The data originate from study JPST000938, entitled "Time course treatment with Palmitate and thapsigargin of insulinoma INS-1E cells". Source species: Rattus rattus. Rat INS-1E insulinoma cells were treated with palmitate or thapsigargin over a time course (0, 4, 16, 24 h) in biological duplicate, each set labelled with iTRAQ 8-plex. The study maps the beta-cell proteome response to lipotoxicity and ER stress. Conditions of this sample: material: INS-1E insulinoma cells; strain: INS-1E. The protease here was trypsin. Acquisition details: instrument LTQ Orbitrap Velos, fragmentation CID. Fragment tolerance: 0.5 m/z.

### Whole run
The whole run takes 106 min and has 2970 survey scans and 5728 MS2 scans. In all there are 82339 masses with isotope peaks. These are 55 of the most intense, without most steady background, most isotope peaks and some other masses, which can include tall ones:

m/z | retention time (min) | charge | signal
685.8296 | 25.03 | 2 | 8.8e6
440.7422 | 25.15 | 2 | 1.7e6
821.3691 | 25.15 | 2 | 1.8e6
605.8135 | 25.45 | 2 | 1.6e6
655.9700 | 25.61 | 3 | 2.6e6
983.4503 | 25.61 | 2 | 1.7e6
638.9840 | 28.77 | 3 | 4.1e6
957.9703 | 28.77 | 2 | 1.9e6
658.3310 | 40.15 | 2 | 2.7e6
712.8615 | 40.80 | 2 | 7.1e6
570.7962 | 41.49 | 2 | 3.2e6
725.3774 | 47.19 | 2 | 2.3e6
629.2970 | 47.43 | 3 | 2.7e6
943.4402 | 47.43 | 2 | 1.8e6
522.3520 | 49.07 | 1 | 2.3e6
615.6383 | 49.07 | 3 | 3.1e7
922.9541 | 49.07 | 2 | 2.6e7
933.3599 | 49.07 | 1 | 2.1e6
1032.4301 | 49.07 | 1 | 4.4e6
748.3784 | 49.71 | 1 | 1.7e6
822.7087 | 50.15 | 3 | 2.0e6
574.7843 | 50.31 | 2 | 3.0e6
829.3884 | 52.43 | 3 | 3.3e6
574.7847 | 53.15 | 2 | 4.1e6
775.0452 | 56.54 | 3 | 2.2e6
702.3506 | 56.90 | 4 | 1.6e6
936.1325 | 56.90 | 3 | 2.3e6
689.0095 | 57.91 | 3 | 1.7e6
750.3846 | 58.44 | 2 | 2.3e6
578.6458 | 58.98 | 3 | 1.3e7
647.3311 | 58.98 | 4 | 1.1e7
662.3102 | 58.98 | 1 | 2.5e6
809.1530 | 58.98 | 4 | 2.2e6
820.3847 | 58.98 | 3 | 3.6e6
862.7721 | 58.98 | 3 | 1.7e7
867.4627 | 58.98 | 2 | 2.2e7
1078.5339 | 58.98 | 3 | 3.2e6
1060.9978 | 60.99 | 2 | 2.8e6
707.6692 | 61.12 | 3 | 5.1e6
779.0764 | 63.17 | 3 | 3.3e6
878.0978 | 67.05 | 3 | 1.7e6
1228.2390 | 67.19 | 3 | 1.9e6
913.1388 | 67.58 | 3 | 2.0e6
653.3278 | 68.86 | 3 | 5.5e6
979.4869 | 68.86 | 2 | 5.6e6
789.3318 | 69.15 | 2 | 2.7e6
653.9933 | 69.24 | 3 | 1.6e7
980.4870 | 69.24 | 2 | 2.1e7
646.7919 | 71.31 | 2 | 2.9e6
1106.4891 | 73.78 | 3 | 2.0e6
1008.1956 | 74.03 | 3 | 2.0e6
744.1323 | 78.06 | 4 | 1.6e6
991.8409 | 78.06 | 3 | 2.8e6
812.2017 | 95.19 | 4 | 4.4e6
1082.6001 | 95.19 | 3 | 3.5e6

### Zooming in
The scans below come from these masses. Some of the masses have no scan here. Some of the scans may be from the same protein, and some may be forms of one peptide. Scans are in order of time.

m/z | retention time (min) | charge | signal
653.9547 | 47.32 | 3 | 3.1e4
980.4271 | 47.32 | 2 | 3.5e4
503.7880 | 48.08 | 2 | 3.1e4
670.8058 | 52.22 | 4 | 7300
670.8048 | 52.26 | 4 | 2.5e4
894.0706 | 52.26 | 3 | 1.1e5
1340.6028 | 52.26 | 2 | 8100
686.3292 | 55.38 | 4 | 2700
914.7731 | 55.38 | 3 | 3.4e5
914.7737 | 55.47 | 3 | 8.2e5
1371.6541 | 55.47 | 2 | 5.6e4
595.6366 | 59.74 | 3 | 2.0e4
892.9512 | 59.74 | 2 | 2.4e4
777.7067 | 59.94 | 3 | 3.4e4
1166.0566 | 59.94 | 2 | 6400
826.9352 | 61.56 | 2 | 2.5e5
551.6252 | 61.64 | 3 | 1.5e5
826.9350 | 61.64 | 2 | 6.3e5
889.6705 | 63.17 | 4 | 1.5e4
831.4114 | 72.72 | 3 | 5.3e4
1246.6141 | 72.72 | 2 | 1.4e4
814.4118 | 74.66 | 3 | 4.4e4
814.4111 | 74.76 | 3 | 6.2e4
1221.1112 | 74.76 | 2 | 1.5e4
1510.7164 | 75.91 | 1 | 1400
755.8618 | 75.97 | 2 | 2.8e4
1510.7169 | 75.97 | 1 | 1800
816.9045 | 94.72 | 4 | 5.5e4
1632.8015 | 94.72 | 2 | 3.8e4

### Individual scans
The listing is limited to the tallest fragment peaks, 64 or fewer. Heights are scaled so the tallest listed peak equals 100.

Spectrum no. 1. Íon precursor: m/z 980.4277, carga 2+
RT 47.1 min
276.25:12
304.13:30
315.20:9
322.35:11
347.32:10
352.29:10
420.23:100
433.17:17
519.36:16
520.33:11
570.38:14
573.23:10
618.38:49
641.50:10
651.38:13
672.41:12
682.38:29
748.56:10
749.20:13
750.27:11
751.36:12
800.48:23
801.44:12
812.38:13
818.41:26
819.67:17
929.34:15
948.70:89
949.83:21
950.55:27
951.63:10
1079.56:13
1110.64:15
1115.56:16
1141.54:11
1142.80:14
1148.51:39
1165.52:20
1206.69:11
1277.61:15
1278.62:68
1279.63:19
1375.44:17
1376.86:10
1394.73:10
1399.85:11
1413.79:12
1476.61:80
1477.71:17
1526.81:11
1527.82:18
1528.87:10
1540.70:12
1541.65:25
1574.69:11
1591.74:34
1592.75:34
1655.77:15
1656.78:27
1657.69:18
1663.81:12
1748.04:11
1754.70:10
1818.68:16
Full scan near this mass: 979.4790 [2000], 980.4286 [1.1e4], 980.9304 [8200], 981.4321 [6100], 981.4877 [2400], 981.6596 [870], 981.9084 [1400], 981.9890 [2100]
Call: [iTRAQ8plex]-DM[Oxidation]DLW[Dioxidation]EQQEEER, 0.90
From: Eukaryotic translation initiation factor 3 subunit A (Eif3a, Q1JU68, Rattus norvegicus)
Labelled peaks: y2 +ER = 304.13 | y3 +E = 433.17 | y6 +QQE = 818.41 | y8 +W[Dioxidation]E = 1165.52 | y9 +L = 1278.62 | y11 +M[Oxidation]D = 1540.70 | b1 +[iTRAQ8plex]-D = 420.23 | b3 +M[Oxidation]D = 682.38 | b9 = 1527.82 | b10 +E = 1656.78 | y5-H2O = 672.41 | y8-NH3 = 1148.51 | y9+i = 1279.63 | b9+i = 1528.87 | b10+i = 1657.69

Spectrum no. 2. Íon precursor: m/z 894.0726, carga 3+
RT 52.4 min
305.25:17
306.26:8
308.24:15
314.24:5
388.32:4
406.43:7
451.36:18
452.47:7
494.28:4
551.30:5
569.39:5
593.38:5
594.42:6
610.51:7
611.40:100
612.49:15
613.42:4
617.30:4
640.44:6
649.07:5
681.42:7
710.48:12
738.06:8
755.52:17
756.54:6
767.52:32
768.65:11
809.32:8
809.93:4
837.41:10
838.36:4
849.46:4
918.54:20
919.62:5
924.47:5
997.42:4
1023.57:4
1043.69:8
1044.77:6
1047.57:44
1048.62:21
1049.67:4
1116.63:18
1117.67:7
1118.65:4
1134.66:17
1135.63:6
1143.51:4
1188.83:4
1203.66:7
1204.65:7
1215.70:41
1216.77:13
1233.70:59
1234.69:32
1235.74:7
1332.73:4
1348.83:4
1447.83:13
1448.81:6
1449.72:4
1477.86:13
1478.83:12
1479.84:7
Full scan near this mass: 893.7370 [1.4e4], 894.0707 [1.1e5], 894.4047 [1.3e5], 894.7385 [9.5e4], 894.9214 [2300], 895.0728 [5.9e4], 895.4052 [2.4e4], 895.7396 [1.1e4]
Call: [iTRAQ8plex]-TYADYESVN[Deamidated]EC[Carbamidomethyl]M[Oxidation]EGVC[Carbamidomethyl]K[iTRAQ8plex], 0.95
From: Enhancer of rudimentary homolog (Erh, A0A8I6GLN9, Rattus norvegicus)
Labelled peaks: y1 +K[iTRAQ8plex] = 451.36 | y2 +C[Carbamidomethyl] = 611.40 | y3 +V = 710.48 | y4 +G = 767.52 | y6 +M[Oxidation]E = 1043.69 | y7 +C[Carbamidomethyl] = 1203.66 | y8 +E = 1332.73 | y9 +N[Deamidated] = 1447.83 | b1 +[iTRAQ8plex]-T = 406.43 | b2 +Y = 569.39 | b3 +A = 640.44 | b4 +D = 755.52 | b5 +Y = 918.54 | b6 +E = 1047.57 | b7 +S = 1134.66 | b8 +V = 1233.70 | b8(2+) = 617.30 | b9 +N[Deamidated] = 1348.83 | b10 +E = 1477.86 | y2-H2O = 593.38 | y2-NH3 = 594.42 | b2-H2O = 551.30 | b7-H2O = 1116.63 | b8-H2O = 1215.70 | y1+i = 452.47 | b4+i = 756.54 | y4+i = 768.65 | b5+i = 919.62 | y6+i = 1044.77 | b6+i = 1048.62 | b7-H2O+i = 1117.67 | b7+i = 1135.63 | b8-H2O+i = 1216.77 | b8+i = 1234.69 | y9+i = 1448.81 | b10+i = 1478.83

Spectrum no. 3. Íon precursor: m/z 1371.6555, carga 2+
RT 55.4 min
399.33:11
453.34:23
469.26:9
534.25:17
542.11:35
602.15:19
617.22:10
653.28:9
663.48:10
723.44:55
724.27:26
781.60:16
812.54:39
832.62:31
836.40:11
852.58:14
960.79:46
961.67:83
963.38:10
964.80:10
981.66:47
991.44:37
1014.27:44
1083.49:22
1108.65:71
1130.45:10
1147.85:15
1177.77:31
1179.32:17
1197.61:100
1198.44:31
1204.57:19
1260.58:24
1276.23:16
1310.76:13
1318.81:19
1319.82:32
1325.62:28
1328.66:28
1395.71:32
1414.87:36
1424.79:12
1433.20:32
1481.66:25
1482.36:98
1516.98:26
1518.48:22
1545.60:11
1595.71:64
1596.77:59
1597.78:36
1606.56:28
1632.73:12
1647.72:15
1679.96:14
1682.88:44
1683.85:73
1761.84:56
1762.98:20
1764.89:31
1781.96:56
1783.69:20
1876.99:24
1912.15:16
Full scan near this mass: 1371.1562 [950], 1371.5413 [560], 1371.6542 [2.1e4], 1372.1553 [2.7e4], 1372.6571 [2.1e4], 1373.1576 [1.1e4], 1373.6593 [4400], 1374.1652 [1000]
Call: [Acetyl]-VEK[iTRAQ8plex]EEVSGGGGGISEEEAAQYDR, 0.99
From: SUMO-activating enzyme subunit 1 (Sae1, Q6AXQ0, Rattus norvegicus)
Labelled peaks: y3 +YDR = 453.34 | y6 +AAQ = 723.44 | y7 +E = 852.58 | y8 +E = 981.66 | y10 +SE = 1197.61 | y11 +I = 1310.76 | y13 +GG = 1424.79 | y14 +G = 1481.66 | y16 +GG = 1595.71 | y17 +S = 1682.88 | y18 +V = 1781.96 | b4 = 832.62 | b5 +E = 961.67 | b7 +VS = 1147.85 | b10 +GGG = 1318.81 | b12-H2O = 1414.87 | y6+i = 724.27 | y10+i = 1198.44 | y16+i = 1596.77

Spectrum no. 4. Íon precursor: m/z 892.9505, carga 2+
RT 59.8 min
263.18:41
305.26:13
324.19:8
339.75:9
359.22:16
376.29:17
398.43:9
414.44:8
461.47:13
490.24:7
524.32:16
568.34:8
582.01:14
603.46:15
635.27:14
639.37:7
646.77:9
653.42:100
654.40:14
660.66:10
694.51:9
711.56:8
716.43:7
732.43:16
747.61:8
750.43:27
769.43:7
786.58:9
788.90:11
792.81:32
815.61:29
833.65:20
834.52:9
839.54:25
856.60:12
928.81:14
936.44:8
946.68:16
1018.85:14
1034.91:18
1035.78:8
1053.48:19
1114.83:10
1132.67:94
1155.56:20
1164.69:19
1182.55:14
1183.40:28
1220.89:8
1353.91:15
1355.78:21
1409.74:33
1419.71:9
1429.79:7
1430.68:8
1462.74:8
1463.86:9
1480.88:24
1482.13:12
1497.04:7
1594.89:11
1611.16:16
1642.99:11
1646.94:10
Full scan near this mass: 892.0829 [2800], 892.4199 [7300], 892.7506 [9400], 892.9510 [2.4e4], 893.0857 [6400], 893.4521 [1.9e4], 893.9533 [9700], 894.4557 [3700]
Call: [iTRAQ8plex]-AGGIETIAN[Deamidated]EFSDR, 0.98
From: Heat shock protein 105 kDa (Hsph1, Q66HA8, Rattus norvegicus)
Labelled peaks: y4 = 524.32 | y5 +E = 653.42 | y7 +AN[Deamidated] = 839.54 | y9 +TI = 1053.48 | y10 +E = 1182.55 | y13 +GGI = 1409.74 | b1 +[iTRAQ8plex]-A = 376.29 | b3 +GG = 490.24 | b4 +I = 603.46 | b5 +E = 732.43 | b6 +T = 833.65 | b7 +I = 946.68 | b9 +AN[Deamidated] = 1132.67 | y3-H2O = 359.22 | y5-H2O = 635.27 | y6-H2O = 750.43 | y10-H2O = 1164.69 | y11-H2O(2+) = 639.37 | b6-H2O = 815.61 | b9-H2O = 1114.83 | y5+i = 654.40 | b6+i = 834.52

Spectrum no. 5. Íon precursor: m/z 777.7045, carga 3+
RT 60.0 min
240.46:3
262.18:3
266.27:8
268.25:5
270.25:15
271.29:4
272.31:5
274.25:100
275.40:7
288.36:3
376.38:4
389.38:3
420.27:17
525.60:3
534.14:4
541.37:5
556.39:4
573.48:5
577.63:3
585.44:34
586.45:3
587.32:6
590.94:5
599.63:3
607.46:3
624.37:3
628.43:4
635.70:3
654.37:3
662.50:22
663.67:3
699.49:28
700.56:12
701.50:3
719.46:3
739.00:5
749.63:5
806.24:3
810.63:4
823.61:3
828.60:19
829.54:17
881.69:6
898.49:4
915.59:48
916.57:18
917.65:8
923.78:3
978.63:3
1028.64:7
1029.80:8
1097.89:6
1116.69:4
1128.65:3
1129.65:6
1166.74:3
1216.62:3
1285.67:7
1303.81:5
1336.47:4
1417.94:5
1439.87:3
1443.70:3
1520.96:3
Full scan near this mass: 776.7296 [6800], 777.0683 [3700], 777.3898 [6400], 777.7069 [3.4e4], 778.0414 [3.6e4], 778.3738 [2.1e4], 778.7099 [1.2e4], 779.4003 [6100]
Call: [iTRAQ8plex]-ADM[Oxidation]DQFTSSISENPVDVR, 0.99
From: Amyloid beta precursor like protein 2 (Aplp2, P15943, Rattus norvegicus)
Labelled peaks: y2 +VR = 274.25 | y3 +D = 389.38 | y5 +PV = 585.44 | y6 +N = 699.49 | y7 +E = 828.60 | y8 +S = 915.59 | y17(2+) = 978.63 | b1 +[iTRAQ8plex]-A = 376.38 | b7 = 1129.65 | b8 +S = 1216.62 | b16(2+) = 1029.80 | y7-H2O = 810.63 | y5+i = 586.45 | y6+i = 700.56 | y8+i = 916.57

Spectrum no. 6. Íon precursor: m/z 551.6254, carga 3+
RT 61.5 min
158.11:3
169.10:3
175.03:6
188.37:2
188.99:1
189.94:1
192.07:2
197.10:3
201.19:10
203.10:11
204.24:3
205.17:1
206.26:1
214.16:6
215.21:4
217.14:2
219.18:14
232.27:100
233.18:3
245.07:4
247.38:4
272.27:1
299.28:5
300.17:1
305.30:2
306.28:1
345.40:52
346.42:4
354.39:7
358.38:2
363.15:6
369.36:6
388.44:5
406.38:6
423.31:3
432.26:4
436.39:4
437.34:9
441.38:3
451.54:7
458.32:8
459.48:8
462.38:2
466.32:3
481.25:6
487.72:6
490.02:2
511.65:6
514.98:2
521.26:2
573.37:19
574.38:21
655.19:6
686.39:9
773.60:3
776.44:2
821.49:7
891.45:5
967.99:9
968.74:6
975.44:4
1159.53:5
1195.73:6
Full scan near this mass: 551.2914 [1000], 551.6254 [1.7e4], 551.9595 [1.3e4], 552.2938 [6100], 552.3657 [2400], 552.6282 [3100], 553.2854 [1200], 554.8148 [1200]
Call: [iTRAQ8plex]-TDTDTELDLIGR, 0.99
From: C-1-tetrahydrofolate synthase, cytoplasmic (Mthfd1, P27653, Rattus norvegicus)
Labelled peaks: y2 +GR = 232.27 | y3 +I = 345.40 | y4 +L = 458.32 | y5 +D = 573.37 | y6 +L = 686.39 | b1 +[iTRAQ8plex]-T = 406.38 | b2 +D = 521.26 | b8 = 1195.73 | y2-H2O = 214.16 | y4-NH3 = 441.38

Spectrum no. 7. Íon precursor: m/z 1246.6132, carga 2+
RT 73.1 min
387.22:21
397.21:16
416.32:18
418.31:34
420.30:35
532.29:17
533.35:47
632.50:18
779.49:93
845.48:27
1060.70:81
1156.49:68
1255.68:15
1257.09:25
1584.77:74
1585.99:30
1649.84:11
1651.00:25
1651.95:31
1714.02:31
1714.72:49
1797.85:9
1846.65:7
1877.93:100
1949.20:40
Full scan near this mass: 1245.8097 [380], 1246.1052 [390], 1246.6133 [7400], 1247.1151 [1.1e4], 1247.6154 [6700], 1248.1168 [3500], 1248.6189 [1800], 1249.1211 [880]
Call: [iTRAQ8plex]-DIVM[Oxidation]PTYDLTDSVLETM[Oxidation]GR, 0.90
From: Protein O-glucosyltransferase 2 (Poglut2, A0A8I6AI78, Rattus norvegicus)
Labelled peaks: y15 = 1714.02 | b1 +[iTRAQ8plex]-D = 420.30 | b2 +I = 533.35 | b3 +V = 632.50 | b4 +M[Oxidation] = 779.49 | b8 = 1255.68 | b11 +LTD = 1584.77

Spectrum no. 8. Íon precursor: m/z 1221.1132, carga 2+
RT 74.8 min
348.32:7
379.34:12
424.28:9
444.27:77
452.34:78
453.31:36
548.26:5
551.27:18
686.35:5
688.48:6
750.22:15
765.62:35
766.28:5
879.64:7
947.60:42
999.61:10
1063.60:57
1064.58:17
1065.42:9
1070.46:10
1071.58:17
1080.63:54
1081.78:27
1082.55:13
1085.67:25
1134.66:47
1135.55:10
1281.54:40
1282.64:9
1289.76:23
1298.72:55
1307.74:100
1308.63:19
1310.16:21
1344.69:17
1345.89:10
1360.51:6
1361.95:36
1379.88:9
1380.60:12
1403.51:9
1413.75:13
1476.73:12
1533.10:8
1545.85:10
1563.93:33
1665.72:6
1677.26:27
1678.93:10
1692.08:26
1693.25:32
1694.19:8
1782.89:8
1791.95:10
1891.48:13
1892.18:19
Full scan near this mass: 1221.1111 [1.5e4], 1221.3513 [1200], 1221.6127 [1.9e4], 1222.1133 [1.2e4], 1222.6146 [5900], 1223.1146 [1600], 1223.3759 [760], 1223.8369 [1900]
Call: [iTRAQ8plex]-FVVDLSDQVAPTDIEEGM[Oxidation]R, 0.99
From: 26S proteasome regulatory subunit 7 (Psmc2, Q63347, Rattus norvegicus)
Labelled peaks: y3 +GM[Oxidation]R = 379.34 | y6 +IEE = 750.22 | y9 +PTD = 1063.60 | y10 +A = 1134.66 | y12 +QV = 1361.95 | y13 +D = 1476.73 | y14 +S = 1563.93 | y16 +DL = 1791.95 | b1 +[iTRAQ8plex]-F = 452.34 | b2 +V = 551.27 | b4 +VD = 765.62 | b7 +LSD = 1080.63 | b9 +QV = 1307.74 | b13 = 1692.08 | y12-NH3 = 1344.69 | y14-H2O = 1545.85 | b6-H2O = 947.60 | b9-H2O = 1289.76 | a1 = 424.28 | y9+i = 1064.58 | b7+i = 1081.78 | y10+i = 1135.55 | b9+i = 1308.63 | b13+i = 1693.25

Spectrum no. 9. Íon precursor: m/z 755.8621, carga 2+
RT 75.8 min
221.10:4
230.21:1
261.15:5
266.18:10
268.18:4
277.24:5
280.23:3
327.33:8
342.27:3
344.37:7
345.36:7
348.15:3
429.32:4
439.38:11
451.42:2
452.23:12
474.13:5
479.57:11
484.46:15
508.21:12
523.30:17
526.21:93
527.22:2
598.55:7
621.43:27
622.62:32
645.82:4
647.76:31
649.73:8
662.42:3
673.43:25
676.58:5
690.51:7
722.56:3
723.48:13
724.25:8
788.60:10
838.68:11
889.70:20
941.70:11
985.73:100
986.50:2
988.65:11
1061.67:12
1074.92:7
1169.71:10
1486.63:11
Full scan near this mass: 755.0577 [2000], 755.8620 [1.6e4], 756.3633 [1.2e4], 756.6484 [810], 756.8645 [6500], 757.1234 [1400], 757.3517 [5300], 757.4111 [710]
Call: [iTRAQ8plex]-FAVTDFPSC[Carbamidomethyl]Y, 0.99
From: Isoform 2 of Sulfhydryl oxidase 1 (Qsox1, Q6IUU3-2, Rattus norvegicus) (or a close relative)
Labelled peaks: y2 +C[Carbamidomethyl]Y = 342.27 | y3 +S = 429.32 | y4 +P = 526.21 | y5 +F = 673.43 | y6 +D = 788.60 | y7 +T = 889.70 | y8 +V = 988.65 | b1 +[iTRAQ8plex]-F = 452.23 | b2 +A = 523.30 | b3 +V = 622.62 | b4 +T = 723.48 | b5 +D = 838.68 | b6 +F = 985.73 | b8 +PS = 1169.71 | y4-H2O = 508.21 | y4+i = 527.22

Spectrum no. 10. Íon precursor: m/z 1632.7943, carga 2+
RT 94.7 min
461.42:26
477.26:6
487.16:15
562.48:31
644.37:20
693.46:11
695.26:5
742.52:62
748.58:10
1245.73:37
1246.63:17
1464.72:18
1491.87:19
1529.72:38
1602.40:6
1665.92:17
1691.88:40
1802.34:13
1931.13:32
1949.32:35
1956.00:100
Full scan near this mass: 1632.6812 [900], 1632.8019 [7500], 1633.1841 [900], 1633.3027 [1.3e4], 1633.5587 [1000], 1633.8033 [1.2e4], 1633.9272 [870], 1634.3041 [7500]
Call: [iTRAQ8plex]-TVGM[Oxidation]VAGDEETYEVFAELFDPVIQER, 0.90
From: Creatine kinase U-type, mitochondrial (Ckmt1, P25809, Rattus norvegicus)
Labelled peaks: y5 = 644.37 | y10 = 1245.73 | y14 = 1691.88 | y16 +TY = 1956.00 | b3 +[iTRAQ8plex]-TVG = 562.48 | b2-H2O = 487.16 | b15-H2O = 1931.13 | a2 = 477.26 | y10+i = 1246.63

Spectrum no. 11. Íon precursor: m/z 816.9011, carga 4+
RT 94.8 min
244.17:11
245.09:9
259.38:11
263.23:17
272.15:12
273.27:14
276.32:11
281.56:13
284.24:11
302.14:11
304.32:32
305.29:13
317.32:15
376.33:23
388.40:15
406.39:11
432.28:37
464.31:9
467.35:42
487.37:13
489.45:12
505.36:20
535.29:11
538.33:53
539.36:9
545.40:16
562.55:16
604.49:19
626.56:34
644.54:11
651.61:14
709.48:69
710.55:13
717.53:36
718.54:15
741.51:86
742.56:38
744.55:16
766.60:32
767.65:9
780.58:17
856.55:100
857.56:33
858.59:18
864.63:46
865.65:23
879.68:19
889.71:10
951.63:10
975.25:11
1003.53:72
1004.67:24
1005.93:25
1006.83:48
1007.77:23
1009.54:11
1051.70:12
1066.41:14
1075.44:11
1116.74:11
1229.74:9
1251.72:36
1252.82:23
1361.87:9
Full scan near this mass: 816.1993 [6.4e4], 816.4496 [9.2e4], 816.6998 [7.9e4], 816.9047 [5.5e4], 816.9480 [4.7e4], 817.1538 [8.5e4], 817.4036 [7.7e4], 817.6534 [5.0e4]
Call: [iTRAQ8plex]-TVGM[Oxidation]VAGDEETYEVFAELFDPVIQER, 0.99
From: Creatine kinase U-type, mitochondrial (Ckmt1, P25809, Rattus norvegicus)
Labelled peaks: y2 +ER = 304.32 | y3 +Q = 432.28 | y4 +I = 545.40 | y4(2+) = 273.27 | y5 +V = 644.54 | y6 +P = 741.51 | y7 +D = 856.55 | y8 +F = 1003.53 | y9 +L = 1116.74 | b1 +[iTRAQ8plex]-T = 406.39 | b2 +V = 505.36 | b3 +G = 562.55 | b4 +M[Oxidation] = 709.48 | b6 +VA = 879.68 | b8 +GD = 1051.70 | b15(2+) = 975.25 | b2-H2O = 487.37 | a5 = 780.58 | b4+i = 710.55 | y6+i = 742.56 | y7+i = 857.56 | y8+i = 1004.67

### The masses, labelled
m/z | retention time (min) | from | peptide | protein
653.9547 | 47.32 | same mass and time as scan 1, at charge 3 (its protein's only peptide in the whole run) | [iTRAQ8plex]-DM[Oxidation]DLW[Dioxidation]EQQEEER | Eif3a (rests on one peptide)
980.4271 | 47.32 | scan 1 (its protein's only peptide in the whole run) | [iTRAQ8plex]-DM[Oxidation]DLW[Dioxidation]EQQEEER | Eif3a (rests on one peptide)
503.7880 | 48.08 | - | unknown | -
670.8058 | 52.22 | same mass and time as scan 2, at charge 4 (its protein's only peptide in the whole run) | [iTRAQ8plex]-TYADYESVN[Deamidated]EC[Carbamidomethyl]M[Oxidation]EGVC[Carbamidomethyl]K[iTRAQ8plex] | Erh (rests on one peptide)
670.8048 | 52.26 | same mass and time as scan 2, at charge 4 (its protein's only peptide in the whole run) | [iTRAQ8plex]-TYADYESVN[Deamidated]EC[Carbamidomethyl]M[Oxidation]EGVC[Carbamidomethyl]K[iTRAQ8plex] | Erh (rests on one peptide)
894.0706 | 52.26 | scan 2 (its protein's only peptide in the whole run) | [iTRAQ8plex]-TYADYESVN[Deamidated]EC[Carbamidomethyl]M[Oxidation]EGVC[Carbamidomethyl]K[iTRAQ8plex] | Erh (rests on one peptide)
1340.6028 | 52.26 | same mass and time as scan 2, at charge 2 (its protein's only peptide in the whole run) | [iTRAQ8plex]-TYADYESVN[Deamidated]EC[Carbamidomethyl]M[Oxidation]EGVC[Carbamidomethyl]K[iTRAQ8plex] | Erh (rests on one peptide)
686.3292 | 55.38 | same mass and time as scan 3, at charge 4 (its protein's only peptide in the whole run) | [Acetyl]-VEK[iTRAQ8plex]EEVSGGGGGISEEEAAQYDR | Sae1 (rests on one peptide)
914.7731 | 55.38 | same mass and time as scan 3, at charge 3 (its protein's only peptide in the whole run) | [Acetyl]-VEK[iTRAQ8plex]EEVSGGGGGISEEEAAQYDR | Sae1 (rests on one peptide)
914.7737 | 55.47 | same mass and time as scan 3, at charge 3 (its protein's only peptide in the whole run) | [Acetyl]-VEK[iTRAQ8plex]EEVSGGGGGISEEEAAQYDR | Sae1 (rests on one peptide)
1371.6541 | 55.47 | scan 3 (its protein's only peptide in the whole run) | [Acetyl]-VEK[iTRAQ8plex]EEVSGGGGGISEEEAAQYDR | Sae1 (rests on one peptide)
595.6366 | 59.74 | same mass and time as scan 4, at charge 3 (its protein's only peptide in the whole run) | [iTRAQ8plex]-AGGIETIAN[Deamidated]EFSDR | Hsph1 (rests on one peptide)
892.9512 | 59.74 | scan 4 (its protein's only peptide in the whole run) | [iTRAQ8plex]-AGGIETIAN[Deamidated]EFSDR | Hsph1 (rests on one peptide)
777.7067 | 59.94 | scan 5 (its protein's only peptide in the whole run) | [iTRAQ8plex]-ADM[Oxidation]DQFTSSISENPVDVR | Aplp2 (rests on one peptide)
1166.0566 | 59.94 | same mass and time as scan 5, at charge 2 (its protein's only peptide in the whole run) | [iTRAQ8plex]-ADM[Oxidation]DQFTSSISENPVDVR | Aplp2 (rests on one peptide)
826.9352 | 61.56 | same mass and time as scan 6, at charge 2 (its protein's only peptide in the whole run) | [iTRAQ8plex]-TDTDTELDLIGR | Mthfd1 (rests on one peptide)
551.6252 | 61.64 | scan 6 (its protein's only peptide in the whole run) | [iTRAQ8plex]-TDTDTELDLIGR | Mthfd1 (rests on one peptide)
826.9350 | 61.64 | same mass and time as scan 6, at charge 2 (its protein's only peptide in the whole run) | [iTRAQ8plex]-TDTDTELDLIGR | Mthfd1 (rests on one peptide)
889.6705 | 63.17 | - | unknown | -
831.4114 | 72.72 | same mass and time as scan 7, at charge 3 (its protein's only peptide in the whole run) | [iTRAQ8plex]-DIVM[Oxidation]PTYDLTDSVLETM[Oxidation]GR | Poglut2 (rests on one peptide)
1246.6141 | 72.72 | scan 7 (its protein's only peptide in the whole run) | [iTRAQ8plex]-DIVM[Oxidation]PTYDLTDSVLETM[Oxidation]GR | Poglut2 (rests on one peptide)
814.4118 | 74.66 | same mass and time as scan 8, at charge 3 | [iTRAQ8plex]-FVVDLSDQVAPTDIEEGM[Oxidation]R | Psmc2
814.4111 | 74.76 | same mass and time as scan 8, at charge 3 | [iTRAQ8plex]-FVVDLSDQVAPTDIEEGM[Oxidation]R | Psmc2
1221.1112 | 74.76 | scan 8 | [iTRAQ8plex]-FVVDLSDQVAPTDIEEGM[Oxidation]R | Psmc2
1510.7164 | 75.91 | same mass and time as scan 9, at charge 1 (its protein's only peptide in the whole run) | [iTRAQ8plex]-FAVTDFPSC[Carbamidomethyl]Y | Qsox1 (or a close relative) (rests on one peptide)
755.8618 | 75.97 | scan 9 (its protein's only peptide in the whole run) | [iTRAQ8plex]-FAVTDFPSC[Carbamidomethyl]Y | Qsox1 (or a close relative) (rests on one peptide)
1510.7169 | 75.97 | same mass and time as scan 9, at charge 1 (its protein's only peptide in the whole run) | [iTRAQ8plex]-FAVTDFPSC[Carbamidomethyl]Y | Qsox1 (or a close relative) (rests on one peptide)
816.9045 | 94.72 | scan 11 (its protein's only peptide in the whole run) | [iTRAQ8plex]-TVGM[Oxidation]VAGDEETYEVFAELFDPVIQER | Ckmt1 (rests on one peptide)
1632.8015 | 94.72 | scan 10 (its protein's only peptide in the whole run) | [iTRAQ8plex]-TVGM[Oxidation]VAGDEETYEVFAELFDPVIQER | Ckmt1 (rests on one peptide)